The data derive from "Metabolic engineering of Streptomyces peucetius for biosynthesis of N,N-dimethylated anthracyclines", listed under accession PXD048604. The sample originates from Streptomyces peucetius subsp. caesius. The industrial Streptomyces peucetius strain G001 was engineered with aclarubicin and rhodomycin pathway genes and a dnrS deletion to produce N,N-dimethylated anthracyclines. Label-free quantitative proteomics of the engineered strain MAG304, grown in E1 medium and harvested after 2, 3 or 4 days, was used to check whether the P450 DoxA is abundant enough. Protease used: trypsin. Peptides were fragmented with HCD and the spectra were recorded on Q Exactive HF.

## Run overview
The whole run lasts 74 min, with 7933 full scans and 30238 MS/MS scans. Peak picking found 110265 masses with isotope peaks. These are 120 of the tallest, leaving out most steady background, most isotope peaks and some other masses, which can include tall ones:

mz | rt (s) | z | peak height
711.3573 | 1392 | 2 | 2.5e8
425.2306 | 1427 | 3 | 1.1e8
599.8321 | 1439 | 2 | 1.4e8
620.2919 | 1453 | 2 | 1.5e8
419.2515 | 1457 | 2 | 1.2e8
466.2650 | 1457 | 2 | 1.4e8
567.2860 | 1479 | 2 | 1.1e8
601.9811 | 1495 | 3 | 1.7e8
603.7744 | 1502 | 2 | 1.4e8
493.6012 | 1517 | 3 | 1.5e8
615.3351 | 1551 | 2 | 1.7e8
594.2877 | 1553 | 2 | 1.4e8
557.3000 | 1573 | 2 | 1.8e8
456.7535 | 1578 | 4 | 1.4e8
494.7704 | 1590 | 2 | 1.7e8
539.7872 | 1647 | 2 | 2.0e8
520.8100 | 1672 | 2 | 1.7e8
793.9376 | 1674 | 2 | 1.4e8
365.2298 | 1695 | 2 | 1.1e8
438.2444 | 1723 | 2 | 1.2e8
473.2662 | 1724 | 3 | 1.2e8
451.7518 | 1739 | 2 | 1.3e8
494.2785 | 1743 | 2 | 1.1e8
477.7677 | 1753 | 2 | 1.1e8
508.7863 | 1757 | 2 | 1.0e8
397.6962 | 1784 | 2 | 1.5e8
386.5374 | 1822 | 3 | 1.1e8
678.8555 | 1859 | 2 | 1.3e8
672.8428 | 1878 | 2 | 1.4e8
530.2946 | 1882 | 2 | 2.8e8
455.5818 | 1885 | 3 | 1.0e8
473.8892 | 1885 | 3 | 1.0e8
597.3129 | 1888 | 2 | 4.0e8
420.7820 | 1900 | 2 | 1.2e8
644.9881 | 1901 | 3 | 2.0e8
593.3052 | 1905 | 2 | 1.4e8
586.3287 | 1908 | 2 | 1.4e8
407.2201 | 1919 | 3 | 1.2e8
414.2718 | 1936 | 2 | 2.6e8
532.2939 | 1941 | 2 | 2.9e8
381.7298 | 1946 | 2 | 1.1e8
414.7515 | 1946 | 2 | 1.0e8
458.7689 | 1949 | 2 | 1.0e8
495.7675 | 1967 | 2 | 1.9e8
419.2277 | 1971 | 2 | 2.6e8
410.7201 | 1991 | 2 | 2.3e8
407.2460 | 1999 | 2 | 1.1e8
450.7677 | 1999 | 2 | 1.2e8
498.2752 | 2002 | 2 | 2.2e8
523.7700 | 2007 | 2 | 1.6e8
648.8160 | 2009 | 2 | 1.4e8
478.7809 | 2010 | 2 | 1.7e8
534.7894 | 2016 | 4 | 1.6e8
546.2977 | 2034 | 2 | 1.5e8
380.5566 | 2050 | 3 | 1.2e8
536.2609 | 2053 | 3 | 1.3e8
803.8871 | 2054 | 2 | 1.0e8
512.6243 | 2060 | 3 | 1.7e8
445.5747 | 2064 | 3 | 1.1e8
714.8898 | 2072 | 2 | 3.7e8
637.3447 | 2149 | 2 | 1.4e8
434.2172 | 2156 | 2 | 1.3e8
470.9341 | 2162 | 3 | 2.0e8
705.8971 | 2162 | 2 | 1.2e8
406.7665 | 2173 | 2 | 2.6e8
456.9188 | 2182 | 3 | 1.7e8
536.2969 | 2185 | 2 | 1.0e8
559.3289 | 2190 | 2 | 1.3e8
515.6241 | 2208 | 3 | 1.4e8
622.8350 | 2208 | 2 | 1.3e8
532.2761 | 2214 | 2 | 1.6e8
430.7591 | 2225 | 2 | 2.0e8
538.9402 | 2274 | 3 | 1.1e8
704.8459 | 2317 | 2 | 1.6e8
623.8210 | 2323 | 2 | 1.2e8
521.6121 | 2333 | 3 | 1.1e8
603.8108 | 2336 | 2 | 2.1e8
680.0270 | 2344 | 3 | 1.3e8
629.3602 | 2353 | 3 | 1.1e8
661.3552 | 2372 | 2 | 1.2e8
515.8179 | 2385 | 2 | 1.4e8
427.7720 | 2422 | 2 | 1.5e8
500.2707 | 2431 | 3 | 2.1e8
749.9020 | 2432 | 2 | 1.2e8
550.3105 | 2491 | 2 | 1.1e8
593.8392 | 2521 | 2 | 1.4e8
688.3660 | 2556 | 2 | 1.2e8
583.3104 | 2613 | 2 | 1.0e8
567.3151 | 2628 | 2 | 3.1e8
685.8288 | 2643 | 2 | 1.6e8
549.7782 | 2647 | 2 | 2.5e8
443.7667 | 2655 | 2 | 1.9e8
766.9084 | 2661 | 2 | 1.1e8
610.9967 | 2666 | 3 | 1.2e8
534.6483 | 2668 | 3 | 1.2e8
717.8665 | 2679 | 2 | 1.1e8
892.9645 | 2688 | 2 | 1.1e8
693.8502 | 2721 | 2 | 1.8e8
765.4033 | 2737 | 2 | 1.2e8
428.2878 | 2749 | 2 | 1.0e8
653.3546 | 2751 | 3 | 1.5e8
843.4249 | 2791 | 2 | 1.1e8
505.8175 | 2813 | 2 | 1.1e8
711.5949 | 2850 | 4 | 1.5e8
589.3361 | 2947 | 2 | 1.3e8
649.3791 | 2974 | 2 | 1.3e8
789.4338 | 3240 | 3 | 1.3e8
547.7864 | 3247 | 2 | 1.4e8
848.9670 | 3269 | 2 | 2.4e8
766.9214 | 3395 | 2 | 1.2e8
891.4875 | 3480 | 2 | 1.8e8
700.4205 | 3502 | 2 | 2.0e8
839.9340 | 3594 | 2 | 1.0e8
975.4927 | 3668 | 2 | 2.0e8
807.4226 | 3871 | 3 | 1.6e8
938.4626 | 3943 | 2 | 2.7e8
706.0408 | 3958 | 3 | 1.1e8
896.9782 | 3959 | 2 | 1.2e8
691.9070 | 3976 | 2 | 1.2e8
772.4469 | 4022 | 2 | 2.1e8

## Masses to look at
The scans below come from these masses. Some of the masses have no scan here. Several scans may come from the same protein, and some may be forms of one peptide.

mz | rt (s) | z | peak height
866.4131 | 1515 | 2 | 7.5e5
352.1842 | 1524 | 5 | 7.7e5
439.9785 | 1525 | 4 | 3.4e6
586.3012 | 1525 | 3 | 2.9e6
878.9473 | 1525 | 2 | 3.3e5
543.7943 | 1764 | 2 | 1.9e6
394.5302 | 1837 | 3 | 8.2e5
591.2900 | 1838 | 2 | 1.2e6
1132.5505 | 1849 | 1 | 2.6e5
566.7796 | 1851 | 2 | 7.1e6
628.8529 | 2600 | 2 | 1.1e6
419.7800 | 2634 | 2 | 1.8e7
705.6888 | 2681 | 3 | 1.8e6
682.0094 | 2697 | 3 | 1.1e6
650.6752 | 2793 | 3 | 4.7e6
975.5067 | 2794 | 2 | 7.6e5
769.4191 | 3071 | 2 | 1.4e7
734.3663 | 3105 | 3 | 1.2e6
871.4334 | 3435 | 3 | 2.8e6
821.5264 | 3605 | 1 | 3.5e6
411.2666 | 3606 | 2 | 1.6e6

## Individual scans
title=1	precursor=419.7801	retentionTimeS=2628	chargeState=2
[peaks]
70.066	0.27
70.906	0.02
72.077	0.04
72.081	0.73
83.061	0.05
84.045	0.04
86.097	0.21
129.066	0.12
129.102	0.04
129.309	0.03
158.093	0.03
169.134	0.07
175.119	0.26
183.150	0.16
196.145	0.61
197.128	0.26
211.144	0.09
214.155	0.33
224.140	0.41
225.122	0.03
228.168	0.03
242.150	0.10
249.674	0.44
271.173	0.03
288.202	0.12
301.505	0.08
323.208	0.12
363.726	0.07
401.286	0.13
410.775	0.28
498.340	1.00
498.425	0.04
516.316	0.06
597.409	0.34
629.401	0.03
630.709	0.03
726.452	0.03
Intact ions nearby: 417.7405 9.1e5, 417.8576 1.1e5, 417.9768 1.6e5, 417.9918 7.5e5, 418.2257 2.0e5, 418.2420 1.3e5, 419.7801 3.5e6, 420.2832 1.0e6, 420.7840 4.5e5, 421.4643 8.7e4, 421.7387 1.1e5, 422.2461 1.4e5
Annotated peaks:
- 175.119: y1 +R
- 288.202: y2 +L
- 401.286: y3 +I
- 498.340: y4 +P
- 249.674: y4++
- 597.409: y5 +V
- 242.150: b2 +QI
- 158.093: y1-NH3
- 271.173: y2-NH3
- 224.140: b2-H2O
- 225.122: b2-NH3
- 323.208: b3-H2O
- 214.155: a2
- 410.775: precursor-H2O++
- 169.134: int VP-CO
- 183.150: int PI-CO
- 197.128: int VP
- 211.144: int PI
- 70.066: P immonium
- 72.081: V immonium
- 84.045: Q-NH3 immonium
- 86.097: L/I immonium
Potential peptides: {"QIVPILR": 0.99}

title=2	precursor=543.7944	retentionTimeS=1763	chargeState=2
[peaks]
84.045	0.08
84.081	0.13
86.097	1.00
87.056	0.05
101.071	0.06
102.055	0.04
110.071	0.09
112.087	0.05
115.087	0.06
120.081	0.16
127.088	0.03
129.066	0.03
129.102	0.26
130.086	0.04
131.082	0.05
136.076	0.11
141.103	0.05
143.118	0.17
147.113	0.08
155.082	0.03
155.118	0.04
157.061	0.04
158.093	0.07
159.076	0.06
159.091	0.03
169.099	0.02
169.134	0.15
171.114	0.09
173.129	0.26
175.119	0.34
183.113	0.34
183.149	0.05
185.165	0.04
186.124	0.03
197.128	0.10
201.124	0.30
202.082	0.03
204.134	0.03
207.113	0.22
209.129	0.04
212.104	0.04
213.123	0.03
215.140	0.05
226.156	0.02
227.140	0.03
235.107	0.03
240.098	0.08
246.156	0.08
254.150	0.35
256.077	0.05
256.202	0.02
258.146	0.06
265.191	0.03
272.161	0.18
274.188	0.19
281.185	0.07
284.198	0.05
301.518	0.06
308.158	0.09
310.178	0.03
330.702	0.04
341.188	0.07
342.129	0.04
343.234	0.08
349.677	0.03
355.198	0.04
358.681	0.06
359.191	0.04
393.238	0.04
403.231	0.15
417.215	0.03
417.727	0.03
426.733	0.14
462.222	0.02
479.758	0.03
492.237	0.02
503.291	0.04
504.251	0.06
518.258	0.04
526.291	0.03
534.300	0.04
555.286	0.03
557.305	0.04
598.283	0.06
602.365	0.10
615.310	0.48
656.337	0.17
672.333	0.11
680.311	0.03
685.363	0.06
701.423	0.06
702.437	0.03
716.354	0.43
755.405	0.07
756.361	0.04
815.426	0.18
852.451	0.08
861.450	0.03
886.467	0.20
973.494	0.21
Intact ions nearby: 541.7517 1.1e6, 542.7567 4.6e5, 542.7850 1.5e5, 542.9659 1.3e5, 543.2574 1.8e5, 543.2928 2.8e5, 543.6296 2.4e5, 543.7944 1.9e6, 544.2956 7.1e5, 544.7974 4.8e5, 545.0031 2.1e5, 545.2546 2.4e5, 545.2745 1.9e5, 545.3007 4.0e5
Annotated peaks:
- 175.119: y1 +R
- 274.188: y2 +V
- 403.231: y3 +E
- 518.258: y4 +D
- 615.310: y5 +P
- 308.158: y5++
- 716.354: y6 +T
- 358.681: y6++
- 815.426: y7 +V
- 886.467: y8 +A
- 973.494: y9 +S
- 201.124: b2 +IS
- 272.161: b3 +A
- 158.093: y1-NH3
- 598.283: y5-NH3
- 349.677: y6-H2O++
- 183.113: b2-H2O
- 254.150: b3-H2O
- 173.129: a2
- 131.082: int SA-CO
- 143.118: int AV-CO
- 159.076: int SA
- 171.114: int AV
- 258.146: int SAV
- 342.129: int PDE
- 359.191: int SAVT
- 84.045: E-H2O immonium
- 86.097: L/I immonium
- 102.055: E immonium
- 112.087: R-NH3 immonium
Potential peptides: {"ISAVTPDEVR": 0.99}

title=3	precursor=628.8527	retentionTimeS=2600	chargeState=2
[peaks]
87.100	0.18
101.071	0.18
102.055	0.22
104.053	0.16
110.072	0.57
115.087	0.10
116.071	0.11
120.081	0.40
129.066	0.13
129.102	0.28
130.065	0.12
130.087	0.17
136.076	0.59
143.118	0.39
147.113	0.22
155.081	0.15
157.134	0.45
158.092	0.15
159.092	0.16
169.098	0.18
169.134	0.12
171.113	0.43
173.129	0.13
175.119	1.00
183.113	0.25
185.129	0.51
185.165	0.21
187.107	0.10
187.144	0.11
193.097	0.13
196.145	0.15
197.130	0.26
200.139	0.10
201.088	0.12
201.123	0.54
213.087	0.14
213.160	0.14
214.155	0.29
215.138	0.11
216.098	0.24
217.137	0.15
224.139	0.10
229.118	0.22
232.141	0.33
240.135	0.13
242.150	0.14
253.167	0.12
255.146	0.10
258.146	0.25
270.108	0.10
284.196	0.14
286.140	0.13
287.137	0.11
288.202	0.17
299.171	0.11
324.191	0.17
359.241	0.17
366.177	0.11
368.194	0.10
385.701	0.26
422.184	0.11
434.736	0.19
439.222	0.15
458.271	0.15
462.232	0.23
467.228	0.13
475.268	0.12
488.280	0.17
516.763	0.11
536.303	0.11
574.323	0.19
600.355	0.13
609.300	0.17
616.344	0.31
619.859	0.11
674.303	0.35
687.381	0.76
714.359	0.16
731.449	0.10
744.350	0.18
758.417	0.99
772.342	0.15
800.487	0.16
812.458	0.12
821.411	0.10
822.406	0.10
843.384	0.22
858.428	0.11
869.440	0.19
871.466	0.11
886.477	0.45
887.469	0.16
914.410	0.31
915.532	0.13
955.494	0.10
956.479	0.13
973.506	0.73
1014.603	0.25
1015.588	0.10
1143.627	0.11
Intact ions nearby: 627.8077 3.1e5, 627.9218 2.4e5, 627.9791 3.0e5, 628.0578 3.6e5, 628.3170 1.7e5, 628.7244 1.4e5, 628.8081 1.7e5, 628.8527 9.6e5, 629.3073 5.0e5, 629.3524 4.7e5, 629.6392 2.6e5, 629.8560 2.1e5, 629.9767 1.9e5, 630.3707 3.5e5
Annotated peaks:
- 175.119: y1 +R
- 288.202: y2 +L
- 359.241: y3 +A
- 488.280: y4 +E
- 616.344: y5 +Q
- 687.381: y6 +A
- 758.417: y7 +A
- 886.477: y8 +Q
- 973.506: y9 +S
- 1143.627: y11 +GL
- 171.113: b2 +LG
- 284.196: b3 +L
- 158.092: y1-NH3
- 869.440: y8-NH3
- 434.736: y8-H2O++
- 955.494: y9-H2O
- 956.479: y9-NH3
- 143.118: a2
- 240.135: int GLS-H2O
- 258.146: int GLS
- 287.137: int SQA
- 101.071: Q immonium
- 102.055: E immonium
Potential peptides: {"LGLSQAAQEALR": 0.99}

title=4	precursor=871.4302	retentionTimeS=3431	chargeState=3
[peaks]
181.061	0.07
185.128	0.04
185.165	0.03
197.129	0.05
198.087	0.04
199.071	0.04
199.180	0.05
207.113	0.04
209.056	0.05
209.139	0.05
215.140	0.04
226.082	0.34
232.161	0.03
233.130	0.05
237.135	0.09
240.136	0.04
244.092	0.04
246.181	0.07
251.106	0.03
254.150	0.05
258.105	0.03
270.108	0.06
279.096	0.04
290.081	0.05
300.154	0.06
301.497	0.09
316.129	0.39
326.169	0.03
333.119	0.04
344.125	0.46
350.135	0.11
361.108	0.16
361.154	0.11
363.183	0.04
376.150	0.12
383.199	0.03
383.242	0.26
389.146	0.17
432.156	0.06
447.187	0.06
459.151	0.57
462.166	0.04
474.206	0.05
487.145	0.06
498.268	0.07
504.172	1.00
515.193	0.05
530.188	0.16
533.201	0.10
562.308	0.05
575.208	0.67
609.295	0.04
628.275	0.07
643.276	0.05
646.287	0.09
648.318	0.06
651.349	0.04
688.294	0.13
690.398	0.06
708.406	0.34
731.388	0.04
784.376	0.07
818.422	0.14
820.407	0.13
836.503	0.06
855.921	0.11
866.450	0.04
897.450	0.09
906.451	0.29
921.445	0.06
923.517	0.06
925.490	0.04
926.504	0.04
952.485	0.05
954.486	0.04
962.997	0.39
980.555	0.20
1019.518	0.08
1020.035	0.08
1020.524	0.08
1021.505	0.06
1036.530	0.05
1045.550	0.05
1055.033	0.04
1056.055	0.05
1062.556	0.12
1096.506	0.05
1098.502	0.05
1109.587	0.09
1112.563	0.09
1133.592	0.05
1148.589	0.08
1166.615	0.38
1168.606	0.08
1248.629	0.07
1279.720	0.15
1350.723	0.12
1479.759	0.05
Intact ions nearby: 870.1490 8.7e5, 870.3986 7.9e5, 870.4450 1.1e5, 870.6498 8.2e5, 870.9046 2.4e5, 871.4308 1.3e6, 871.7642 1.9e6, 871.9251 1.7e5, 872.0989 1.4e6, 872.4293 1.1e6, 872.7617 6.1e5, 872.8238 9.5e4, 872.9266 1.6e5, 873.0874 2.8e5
Annotated peaks: -
Potential peptides: no reliable match

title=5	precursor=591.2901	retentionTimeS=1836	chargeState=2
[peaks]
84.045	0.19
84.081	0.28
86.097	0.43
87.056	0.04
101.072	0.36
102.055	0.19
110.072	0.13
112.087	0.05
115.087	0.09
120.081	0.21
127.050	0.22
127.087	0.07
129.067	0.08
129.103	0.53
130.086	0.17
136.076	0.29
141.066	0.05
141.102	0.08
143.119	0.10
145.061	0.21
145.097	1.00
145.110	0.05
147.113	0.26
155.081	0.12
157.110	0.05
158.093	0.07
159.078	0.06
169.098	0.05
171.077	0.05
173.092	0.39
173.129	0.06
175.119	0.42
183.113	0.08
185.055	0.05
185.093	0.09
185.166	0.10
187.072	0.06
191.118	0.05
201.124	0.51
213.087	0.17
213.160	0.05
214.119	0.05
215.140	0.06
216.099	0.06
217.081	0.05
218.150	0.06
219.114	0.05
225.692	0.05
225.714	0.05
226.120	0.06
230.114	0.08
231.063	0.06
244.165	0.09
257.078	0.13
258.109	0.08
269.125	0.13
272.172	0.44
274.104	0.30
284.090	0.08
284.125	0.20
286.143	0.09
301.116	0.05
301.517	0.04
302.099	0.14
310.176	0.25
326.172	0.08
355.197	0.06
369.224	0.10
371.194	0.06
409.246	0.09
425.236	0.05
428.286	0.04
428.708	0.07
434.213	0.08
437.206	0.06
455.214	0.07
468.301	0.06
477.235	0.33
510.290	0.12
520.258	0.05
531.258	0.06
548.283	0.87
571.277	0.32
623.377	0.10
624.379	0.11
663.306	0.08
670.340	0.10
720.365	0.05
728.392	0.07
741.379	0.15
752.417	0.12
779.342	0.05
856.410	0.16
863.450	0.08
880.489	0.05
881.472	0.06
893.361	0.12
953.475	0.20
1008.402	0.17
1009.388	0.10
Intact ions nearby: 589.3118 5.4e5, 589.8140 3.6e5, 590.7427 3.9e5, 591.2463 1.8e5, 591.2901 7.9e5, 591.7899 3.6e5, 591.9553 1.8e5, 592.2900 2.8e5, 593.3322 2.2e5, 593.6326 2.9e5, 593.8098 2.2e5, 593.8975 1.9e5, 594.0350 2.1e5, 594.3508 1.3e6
Annotated peaks:
- 175.119: y1 +R
- 434.213: y3 +QM
- 571.277: y4 +H
- 670.340: y5 +V
- 741.379: y6 +A
- 371.194: y6++
- 856.410: y7 +D
- 428.708: y7++
- 953.475: y8 +P
- 477.235: y8++
- 326.172: b3 +DLP
- 157.110: y1-H2O
- 158.093: y1-NH3
- 201.124: a2
- 284.125: int PDA
- 84.045: Q-NH3 immonium
- 86.097: L/I immonium
- 101.072: Q immonium
- 110.072: H immonium
- 112.087: R-NH3 immonium
Potential peptides: {"DLPDAVHQMR": 0.99}

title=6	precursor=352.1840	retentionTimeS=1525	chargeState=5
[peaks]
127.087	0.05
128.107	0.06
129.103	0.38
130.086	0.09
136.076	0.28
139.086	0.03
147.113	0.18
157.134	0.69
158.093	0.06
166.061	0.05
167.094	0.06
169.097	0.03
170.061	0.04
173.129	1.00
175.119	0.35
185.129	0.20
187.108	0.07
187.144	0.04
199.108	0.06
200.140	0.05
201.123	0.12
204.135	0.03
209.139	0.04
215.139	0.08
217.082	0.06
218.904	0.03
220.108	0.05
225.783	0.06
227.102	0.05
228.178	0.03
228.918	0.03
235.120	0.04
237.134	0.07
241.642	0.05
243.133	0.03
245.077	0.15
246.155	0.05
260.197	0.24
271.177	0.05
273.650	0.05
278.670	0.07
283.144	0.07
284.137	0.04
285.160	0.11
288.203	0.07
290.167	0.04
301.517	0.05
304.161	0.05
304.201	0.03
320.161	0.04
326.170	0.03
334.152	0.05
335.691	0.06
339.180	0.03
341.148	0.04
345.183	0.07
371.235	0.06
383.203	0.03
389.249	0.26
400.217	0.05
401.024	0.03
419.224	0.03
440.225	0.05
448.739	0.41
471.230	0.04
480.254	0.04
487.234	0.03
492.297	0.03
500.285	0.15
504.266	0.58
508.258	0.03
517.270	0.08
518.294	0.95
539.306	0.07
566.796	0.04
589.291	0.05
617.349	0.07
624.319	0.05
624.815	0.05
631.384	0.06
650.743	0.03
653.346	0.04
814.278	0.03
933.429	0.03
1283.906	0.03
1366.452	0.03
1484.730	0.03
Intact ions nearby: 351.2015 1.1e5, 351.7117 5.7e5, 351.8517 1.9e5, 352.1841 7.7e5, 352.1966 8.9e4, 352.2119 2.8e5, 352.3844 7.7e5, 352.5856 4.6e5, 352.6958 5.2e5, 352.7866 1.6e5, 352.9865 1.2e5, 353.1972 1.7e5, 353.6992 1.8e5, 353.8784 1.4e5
Annotated peaks:
- 175.119: y1 +R
- 278.670: y4++ +PQR
- 335.691: y5++ +N
- 400.217: y6++ +E
- 448.739: y7++ +P
- 517.270: y8++ +H
- 345.183: y8+++
- 566.796: y9++ +V
- 624.319: y10++ +D
- 200.140: b2 +AK
- 320.161: b8+++
- 158.093: y1-NH3
- 539.306: y4-NH3
- 653.346: y5-NH3
- 440.225: y7-NH3++
- 508.258: y8-H2O++
- 471.230: b8-NH3++
- 136.076: Y immonium
- 624.815: y10++ isotope
Potential peptides: {"AKYFDVHPENPQRR": 0.99}

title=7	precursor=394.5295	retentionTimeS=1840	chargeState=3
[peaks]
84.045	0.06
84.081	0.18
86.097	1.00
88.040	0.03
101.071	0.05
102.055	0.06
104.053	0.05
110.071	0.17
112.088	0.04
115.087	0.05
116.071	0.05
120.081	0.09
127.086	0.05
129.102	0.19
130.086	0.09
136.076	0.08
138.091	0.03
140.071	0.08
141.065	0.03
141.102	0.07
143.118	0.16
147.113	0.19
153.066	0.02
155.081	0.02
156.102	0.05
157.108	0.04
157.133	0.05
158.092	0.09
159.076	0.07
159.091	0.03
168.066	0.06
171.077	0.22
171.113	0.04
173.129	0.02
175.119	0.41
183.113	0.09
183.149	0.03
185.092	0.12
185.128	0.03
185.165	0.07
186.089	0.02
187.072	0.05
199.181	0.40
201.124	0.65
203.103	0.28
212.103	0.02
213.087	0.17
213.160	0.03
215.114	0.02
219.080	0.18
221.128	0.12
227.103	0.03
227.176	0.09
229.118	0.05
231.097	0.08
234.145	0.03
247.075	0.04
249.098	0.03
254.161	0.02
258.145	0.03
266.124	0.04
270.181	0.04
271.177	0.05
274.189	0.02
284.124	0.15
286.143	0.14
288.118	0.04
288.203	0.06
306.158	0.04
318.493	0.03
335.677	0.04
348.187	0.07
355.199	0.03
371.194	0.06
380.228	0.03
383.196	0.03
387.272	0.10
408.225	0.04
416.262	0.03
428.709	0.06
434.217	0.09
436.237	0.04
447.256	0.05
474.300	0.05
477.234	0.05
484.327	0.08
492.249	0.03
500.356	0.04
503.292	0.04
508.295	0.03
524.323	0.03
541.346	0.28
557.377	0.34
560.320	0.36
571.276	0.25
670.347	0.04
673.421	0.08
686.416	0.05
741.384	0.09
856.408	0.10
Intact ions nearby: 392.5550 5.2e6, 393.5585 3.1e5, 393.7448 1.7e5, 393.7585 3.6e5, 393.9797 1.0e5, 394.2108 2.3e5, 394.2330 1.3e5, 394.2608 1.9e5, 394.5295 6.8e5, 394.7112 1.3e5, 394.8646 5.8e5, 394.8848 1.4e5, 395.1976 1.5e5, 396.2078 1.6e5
The same neutral mass as scan 5, in a different charge state and at about the same time. The peaks in common include that scan's y3, y4, y5, y6, y6++, y7, y7++ and y8++.
Annotated peaks:
- 175.119: y1 +R
- 306.158: y2 +M
- 434.217: y3 +Q
- 571.276: y4 +H
- 286.143: y4++
- 670.347: y5 +V
- 335.677: y5++
- 741.384: y6 +A
- 371.194: y6++
- 856.408: y7 +D
- 428.709: y7++
- 477.234: y8++ +P
- 318.493: y8+++
- 229.118: b2 +DL
- 157.108: y1-H2O
- 158.092: y1-NH3
- 88.040: a1
- 201.124: a2
- 284.124: int PDA
- 84.045: Q-NH3 immonium
- 86.097: L/I immonium
- 101.071: Q immonium
- 104.053: M immonium
- 110.071: H immonium
- 112.088: R-NH3 immonium
Potential peptides: {"DLPDAVHQMR": 0.99}

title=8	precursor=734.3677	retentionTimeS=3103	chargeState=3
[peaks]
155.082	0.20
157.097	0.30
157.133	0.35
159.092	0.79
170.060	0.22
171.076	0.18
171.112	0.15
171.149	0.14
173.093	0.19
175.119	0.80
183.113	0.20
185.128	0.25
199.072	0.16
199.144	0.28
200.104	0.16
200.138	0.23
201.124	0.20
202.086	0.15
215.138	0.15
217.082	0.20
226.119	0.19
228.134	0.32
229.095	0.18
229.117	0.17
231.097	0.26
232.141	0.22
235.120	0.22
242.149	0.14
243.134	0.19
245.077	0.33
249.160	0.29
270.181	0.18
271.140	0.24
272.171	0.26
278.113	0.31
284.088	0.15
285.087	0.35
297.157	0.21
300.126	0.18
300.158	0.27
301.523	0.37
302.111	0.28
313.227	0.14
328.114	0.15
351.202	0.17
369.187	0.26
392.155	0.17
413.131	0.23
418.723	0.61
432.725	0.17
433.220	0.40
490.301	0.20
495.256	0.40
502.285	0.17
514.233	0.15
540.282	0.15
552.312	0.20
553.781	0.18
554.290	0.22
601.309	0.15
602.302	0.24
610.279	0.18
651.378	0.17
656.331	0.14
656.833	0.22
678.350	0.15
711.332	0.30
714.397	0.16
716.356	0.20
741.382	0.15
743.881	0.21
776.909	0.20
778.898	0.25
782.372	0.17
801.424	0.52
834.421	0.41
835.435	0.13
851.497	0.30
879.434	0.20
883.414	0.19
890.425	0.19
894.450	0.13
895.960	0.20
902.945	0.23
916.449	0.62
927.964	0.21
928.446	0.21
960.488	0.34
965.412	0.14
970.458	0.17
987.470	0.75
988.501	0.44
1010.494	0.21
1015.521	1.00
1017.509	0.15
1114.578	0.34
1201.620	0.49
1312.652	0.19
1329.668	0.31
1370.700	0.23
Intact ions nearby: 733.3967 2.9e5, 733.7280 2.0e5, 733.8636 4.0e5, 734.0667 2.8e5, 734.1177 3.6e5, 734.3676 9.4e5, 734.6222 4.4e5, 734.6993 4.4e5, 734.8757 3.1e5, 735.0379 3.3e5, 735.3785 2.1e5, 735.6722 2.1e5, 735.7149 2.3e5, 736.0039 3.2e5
Annotated peaks:
- 175.119: y1 +R
- 490.301: y4 +TTL
- 714.397: y6 +SH
- 801.424: y7 +S
- 916.449: y8 +D
- 1015.521: y9 +V
- 1114.578: y10 +V
- 1201.620: y11 +S
- 601.309: y11++
- 1329.668: y12 +Q
- 778.898: y15++ +AGV
- 835.435: y16++ +L
- 302.111: b2 +WD
- 1312.652: y12-NH3
- 656.331: y12-H2O++
- 656.833: y12-NH3++
- 228.134: int AGV
- 242.149: int LAG
- 159.092: W immonium
Potential peptides: {"WDTELAGVQSVVDSSHTTLR": 0.99}

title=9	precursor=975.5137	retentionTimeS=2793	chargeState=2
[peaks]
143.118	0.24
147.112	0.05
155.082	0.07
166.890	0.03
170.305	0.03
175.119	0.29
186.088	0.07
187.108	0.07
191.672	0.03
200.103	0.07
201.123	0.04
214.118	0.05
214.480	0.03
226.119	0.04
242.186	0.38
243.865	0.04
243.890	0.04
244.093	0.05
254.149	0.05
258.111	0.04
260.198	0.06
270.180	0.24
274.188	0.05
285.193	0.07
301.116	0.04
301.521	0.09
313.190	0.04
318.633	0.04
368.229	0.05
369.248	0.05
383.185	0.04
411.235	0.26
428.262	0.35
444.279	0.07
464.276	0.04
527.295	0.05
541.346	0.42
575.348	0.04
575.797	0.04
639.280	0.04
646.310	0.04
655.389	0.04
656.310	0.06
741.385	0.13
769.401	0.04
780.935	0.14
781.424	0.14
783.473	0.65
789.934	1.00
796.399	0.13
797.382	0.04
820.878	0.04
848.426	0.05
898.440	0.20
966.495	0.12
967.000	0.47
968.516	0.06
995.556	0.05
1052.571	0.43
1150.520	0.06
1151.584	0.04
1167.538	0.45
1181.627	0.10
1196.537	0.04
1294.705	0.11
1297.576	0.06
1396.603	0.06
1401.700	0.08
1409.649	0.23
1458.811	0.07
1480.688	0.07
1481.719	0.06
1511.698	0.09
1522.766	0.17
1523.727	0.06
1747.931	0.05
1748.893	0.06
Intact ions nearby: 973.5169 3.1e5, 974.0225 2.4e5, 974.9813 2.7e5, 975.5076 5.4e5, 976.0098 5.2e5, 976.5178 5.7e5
Annotated peaks:
- 175.119: y1 +R
- 274.188: y2 +V
- 428.262: y4 +PG
- 541.346: y5 +L
- 783.473: y7 +IE
- 995.556: y9 +PD
- 1052.571: y10 +G
- 1181.627: y11 +E
- 1294.705: y12 +L
- 789.934: y14++ +QR
- 186.088: b2 +NA
- 656.310: b6
- 769.401: b7 +L
- 898.440: b8 +E
- 1167.538: b11 +GPD
- 1522.766: b14 +IEL
- 411.235: y4-NH3
- 780.935: y14-H2O++
- 781.424: y14-NH3++
- 639.280: b6-NH3
- 1150.520: b11-NH3
- 966.495: precursor-H2O++
- 967.000: precursor-NH3++
- 155.082: int GP
- 244.093: int DQ
- 254.149: int PGV
- 258.111: int AAD
- 527.295: int QRLE
Potential peptides: {"NAADQRLEGPDIELPGVR": 0.90}

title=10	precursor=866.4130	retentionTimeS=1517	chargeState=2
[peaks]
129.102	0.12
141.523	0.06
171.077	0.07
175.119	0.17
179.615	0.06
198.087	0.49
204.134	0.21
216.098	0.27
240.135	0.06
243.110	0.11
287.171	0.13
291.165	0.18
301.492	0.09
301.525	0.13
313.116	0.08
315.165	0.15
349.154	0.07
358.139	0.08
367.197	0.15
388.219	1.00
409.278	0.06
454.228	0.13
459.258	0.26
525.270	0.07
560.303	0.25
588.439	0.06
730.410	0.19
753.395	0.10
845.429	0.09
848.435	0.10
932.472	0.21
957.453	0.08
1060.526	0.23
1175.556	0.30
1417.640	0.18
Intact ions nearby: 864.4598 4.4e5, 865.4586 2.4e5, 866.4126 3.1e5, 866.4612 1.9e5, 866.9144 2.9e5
Annotated peaks:
- 204.134: y2 +GK
- 291.165: y3 +S
- 388.219: y4 +P
- 459.258: y5 +A
- 560.303: y6 +T
- 730.410: y8 +GL
- 845.429: y9 +N(deam)
- 932.472: y10 +S
- 1060.526: y12 +GA
- 1175.556: y13 +D
- 1417.640: y15 +NQ
- 216.098: b3 +GSA
- 315.165: b4 +V
- 129.102: y1-H2O
- 198.087: b3-H2O
- 287.171: a4
- 243.110: int NQ
Potential peptides: {"GSAVNQDGASN(deam)GLTAPSGK": 0.99}

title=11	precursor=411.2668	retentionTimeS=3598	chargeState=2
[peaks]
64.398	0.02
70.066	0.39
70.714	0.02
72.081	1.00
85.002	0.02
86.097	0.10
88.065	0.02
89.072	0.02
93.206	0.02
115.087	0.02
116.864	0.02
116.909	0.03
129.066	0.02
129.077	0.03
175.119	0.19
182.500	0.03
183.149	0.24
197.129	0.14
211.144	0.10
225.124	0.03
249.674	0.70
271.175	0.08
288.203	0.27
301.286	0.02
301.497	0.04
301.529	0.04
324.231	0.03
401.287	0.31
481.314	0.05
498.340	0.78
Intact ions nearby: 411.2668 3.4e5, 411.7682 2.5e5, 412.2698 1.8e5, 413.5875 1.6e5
Compared with scan 1, the neutral mass is about 17.03 Da lighter. Recurring here: that scan's y1, y2, y3, y4 and y4++. Moved by the same mass: that scan's b2 to 225.124.
Annotated peaks:
- 175.119: y1 +R
- 288.203: y2 +L
- 401.287: y3 +I
- 498.340: y4 +P
- 249.674: y4++
- 225.124: b2 +(pyro)-QI
- 271.175: y2-NH3
- 481.314: y4-NH3
- 197.129: a2
- 183.149: int PI-CO
- 211.144: int PI
- 324.231: int PIL
- 70.066: P immonium
- 72.081: V immonium
- 86.097: L/I immonium
Potential peptides: {"(pyro)-QIVPILR": 0.98}

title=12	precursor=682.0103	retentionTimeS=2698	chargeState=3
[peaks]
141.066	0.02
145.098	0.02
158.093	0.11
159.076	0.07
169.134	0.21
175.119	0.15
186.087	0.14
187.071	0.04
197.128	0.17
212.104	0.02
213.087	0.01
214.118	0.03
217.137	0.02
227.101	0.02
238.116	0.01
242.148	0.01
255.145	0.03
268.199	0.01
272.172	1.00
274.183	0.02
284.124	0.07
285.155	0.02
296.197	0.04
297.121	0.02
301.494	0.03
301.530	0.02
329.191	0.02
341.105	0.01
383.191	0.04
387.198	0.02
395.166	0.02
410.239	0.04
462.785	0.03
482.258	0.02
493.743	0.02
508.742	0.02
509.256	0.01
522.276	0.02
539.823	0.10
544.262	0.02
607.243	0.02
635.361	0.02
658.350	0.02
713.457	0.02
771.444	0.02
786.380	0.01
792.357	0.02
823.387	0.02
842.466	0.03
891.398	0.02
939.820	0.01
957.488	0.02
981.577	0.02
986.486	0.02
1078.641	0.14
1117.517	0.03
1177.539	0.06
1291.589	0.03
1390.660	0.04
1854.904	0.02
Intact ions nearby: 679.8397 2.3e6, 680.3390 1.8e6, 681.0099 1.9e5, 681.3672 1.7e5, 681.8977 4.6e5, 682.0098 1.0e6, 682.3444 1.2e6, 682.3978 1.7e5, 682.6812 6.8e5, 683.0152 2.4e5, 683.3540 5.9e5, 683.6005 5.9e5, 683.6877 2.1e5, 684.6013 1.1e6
Annotated peaks:
- 175.119: y1 +R
- 272.172: y2 +P
- 387.198: y3 +D
- 658.350: y6 +TAV
- 771.444: y7 +L
- 842.466: y8 +A
- 957.488: y9 +D
- 187.071: b2 +DA
- 284.124: b3 +P
- 383.191: b4 +V
- 482.258: b5 +V
- 544.262: b11++
- 158.093: y1-NH3
- 255.145: y2-NH3
- 159.076: a2
- 169.134: int PV-CO
- 197.128: int PV
- 212.104: int NP
- 213.087: int PD
- 214.118: int VN
- 296.197: int PVV
- 395.166: int DAAH
- 410.239: int PVVN
- 607.243: int PDAAHD
Potential peptides: {"DAPVVNPDAAHDALTAVDPR": 0.99}

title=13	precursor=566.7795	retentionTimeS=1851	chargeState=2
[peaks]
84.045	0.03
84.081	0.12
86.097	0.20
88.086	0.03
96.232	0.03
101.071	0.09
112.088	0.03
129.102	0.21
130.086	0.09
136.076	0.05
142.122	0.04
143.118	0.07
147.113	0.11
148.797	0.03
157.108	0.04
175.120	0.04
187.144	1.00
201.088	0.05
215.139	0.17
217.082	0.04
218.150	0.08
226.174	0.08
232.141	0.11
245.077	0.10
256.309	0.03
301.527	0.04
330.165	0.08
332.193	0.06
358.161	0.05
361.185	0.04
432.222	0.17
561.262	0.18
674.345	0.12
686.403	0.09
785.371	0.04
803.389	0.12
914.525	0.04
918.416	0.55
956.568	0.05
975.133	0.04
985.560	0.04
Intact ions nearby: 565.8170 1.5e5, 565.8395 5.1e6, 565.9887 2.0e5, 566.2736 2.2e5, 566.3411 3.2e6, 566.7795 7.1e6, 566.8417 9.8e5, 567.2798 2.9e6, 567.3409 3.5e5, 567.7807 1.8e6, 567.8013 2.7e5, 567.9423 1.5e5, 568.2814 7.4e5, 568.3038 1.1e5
Annotated peaks:
- 175.120: y1 +R
- 232.141: y2 +G
- 361.185: y3 +E
- 432.222: y4 +A
- 561.262: y5 +E
- 674.345: y6 +L
- 803.389: y7 +E
- 918.416: y8 +D
- 215.139: b2 +TL
- 330.165: b3 +D
- 157.108: y1-H2O
- 785.371: y7-H2O
- 187.144: a2
- 201.088: int EA
- 217.082: int DE-CO
- 245.077: int DE
- 358.161: int LDE
- 84.045: E-H2O immonium
- 86.097: L/I immonium
- 112.088: R-NH3 immonium
Potential peptides: {"TLDELEAEGR": 0.99}

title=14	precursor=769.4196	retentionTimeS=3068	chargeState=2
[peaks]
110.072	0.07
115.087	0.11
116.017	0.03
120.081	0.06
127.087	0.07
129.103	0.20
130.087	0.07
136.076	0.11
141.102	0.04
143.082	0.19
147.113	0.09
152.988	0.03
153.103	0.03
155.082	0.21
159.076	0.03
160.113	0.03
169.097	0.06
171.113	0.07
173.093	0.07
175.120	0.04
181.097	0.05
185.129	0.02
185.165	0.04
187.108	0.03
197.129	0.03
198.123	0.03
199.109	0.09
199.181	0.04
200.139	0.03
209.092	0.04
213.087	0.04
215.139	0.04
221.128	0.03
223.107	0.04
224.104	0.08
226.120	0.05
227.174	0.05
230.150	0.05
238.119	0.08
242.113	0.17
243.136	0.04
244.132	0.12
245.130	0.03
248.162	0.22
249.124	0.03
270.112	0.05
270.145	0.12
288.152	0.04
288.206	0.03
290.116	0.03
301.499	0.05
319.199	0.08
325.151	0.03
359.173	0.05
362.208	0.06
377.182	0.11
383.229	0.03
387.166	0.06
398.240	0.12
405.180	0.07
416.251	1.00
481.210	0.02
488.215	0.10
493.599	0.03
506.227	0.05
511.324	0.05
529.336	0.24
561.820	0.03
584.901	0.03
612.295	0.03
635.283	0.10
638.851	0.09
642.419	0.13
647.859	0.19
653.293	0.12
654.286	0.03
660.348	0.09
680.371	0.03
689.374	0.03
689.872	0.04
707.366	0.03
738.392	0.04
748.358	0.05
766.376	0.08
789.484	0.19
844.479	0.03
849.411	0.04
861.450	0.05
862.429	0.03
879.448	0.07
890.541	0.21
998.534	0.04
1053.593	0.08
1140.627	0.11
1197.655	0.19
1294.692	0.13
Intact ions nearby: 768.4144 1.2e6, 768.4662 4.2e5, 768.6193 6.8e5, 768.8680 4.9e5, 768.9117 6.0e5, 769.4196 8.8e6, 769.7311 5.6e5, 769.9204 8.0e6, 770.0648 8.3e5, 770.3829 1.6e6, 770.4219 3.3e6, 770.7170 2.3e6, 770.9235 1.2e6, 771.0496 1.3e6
Annotated peaks:
- 147.113: y1 +K
- 248.162: y2 +T
- 319.199: y3 +A
- 416.251: y4 +P
- 529.336: y5 +L
- 642.419: y6 +I
- 789.484: y7 +F
- 890.541: y8 +T
- 1053.593: y9 +Y
- 1140.627: y10 +S
- 1197.655: y11 +G
- 1294.692: y12 +P
- 647.859: y12++
- 143.082: b2 +AA
- 244.132: b3 +T
- 129.103: y1-H2O
- 130.087: y1-NH3
- 230.150: y2-H2O
- 398.240: y4-H2O
- 511.324: y5-H2O
- 561.820: y10-H2O++
- 638.851: y12-H2O++
- 689.374: y13-H2O++
- 689.872: y13-NH3++
- 226.120: b3-H2O
- 115.087: a2
- 127.087: int PG-CO
- 141.102: int PA-CO
- 155.082: int PG
- 169.097: int PA
- 171.113: int TP-CO
- 173.093: int AT
- 181.097: int TP-H2O
- 199.109: int TP
- 199.181: int IL-CO
- 221.128: int TF-CO
- 224.104: int PGS-H2O
- 227.174: int IL
- 242.113: int PGS
- 249.124: int TF
- 270.145: int ATP
- 362.208: int TFI
- 383.229: int LPAT
- 405.180: int PGSY
- 506.227: int PGSYT
- 653.293: int PGSYTF
- 120.081: F immonium
- 136.076: Y immonium
Potential peptides: {"AATPGSYTFILPATK": 0.99}

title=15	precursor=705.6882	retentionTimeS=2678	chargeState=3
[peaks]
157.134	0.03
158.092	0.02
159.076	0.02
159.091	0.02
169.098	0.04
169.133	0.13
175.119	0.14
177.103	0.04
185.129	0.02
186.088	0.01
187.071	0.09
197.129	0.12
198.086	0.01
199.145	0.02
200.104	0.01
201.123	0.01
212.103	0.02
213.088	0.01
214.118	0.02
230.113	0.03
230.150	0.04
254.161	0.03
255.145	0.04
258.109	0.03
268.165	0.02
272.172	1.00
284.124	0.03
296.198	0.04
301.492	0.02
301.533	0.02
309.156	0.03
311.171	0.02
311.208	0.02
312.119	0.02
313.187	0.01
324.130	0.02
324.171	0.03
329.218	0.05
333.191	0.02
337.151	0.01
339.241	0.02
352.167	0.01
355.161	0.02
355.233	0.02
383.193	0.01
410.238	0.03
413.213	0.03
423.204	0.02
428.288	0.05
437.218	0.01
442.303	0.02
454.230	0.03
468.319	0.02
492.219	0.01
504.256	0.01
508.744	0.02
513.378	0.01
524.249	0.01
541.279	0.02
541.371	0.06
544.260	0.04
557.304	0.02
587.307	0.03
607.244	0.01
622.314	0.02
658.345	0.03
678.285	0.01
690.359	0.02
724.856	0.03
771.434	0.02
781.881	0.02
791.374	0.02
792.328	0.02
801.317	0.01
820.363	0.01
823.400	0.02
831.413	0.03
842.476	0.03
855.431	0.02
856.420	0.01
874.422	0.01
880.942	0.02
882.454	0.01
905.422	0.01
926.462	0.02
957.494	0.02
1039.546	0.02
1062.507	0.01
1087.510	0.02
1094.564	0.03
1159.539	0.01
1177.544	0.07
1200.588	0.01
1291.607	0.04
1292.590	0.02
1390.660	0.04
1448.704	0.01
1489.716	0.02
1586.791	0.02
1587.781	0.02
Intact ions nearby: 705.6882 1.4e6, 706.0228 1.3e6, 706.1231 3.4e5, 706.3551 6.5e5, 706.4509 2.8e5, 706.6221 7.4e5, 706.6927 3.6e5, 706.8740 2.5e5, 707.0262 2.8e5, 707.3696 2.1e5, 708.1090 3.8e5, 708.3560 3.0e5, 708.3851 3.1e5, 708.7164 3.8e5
Relative to scan 12, the neutral mass is about 71.03 Da heavier. Recurring here: that scan's y1, y2, y6, y7, y8 and y9. Shifted by that mass: scan 12's b2 to 258.109 (b3 here), b3 to 355.161 (b4 here), b4 to 454.230 (b5 here).
Annotated peaks:
- 175.119: y1 +R
- 272.172: y2 +P
- 557.304: y5 +AVD
- 658.345: y6 +T
- 771.434: y7 +L
- 842.476: y8 +A
- 957.494: y9 +D
- 1094.564: y10 +H
- 1448.704: y14
- 724.856: y14++
- 781.881: y15++ +N
- 831.413: y16++ +V
- 880.942: y17++ +V
- 187.071: b2 +AD
- 258.109: b3 +A
- 355.161: b4 +P
- 454.230: b5 +V
- 158.092: y1-NH3
- 254.161: y2-H2O
- 255.145: y2-NH3
- 337.151: b4-H2O
- 856.420: b18-NH3++
- 159.076: a2
- 230.113: a3
- 157.134: int AL-CO
- 169.098: int AP
- 169.133: int PV-CO
- 185.129: int AL
- 197.129: int PV
- 199.145: int VV
- 212.103: int NP
- 213.088: int PD
- 214.118: int VN
- 268.165: int APV
- 284.124: int DAP
- 296.198: int PVV
- 311.171: int VNP
- 313.187: int VVN
- 324.130: int AHD
- 383.193: int DAPV
- 410.238: int PVVN
- 492.219: int PDAAH
- 607.244: int PDAAHD
Potential peptides: {"ADAPVVNPDAAHDALTAVDPR": 0.99}

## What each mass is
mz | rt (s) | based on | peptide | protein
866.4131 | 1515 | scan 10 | GSAVNQDGASN(deam)GLTAPSGK | -
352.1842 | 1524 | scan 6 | AKYFDVHPENPQRR | L-threonylcarbamoyladenylate synthase (A0ABY6I083)
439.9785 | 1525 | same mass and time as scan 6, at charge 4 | AKYFDVHPENPQRR | L-threonylcarbamoyladenylate synthase (A0ABY6I083)
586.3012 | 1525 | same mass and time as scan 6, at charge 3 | AKYFDVHPENPQRR | L-threonylcarbamoyladenylate synthase (A0ABY6I083)
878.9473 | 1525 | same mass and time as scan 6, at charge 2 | AKYFDVHPENPQRR | L-threonylcarbamoyladenylate synthase (A0ABY6I083)
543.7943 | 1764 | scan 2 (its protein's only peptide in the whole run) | ISAVTPDEVR | Insulinase family protein (A0ABY6IGE6) (rests on one peptide)
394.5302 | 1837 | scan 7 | DLPDAVHQMR | -
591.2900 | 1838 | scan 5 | DLPDAVHQMR | -
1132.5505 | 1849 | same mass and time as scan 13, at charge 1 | TLDELEAEGR | -
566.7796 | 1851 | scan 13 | TLDELEAEGR | -
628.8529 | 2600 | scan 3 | LGLSQAAQEALR | -
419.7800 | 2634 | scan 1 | QIVPILR | -
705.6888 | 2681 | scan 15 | ADAPVVNPDAAHDALTAVDPR | Xylose transport system permease protein XylH (A0ABY6IDN0)
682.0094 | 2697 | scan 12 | DAPVVNPDAAHDALTAVDPR | Xylose transport system permease protein XylH (A0ABY6IDN0)
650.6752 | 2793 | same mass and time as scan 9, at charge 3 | NAADQRLEGPDIELPGVR | -
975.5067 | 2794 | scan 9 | NAADQRLEGPDIELPGVR | -
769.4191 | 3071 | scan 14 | AATPGSYTFILPATK | L-threonylcarbamoyladenylate synthase (A0ABY6I083)
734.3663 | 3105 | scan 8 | WDTELAGVQSVVDSSHTTLR | -
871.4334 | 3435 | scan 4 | no label | -
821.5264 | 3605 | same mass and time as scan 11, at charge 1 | (pyro)-QIVPILR | -
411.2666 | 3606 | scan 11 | (pyro)-QIVPILR | -

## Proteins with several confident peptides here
- Scans 6 and 14: 2 peptides of L-threonylcarbamoyladenylate synthase (OGH68_02020, A0ABY6I083). These scans cover residues 2-15 and 91-105 of its 206 residues.
- Scans 12 and 15: 2 peptides of Xylose transport system permease protein XylH (OGH68_29070, A0ABY6IDN0). These scans cover residues 9-29 of its 428 residues.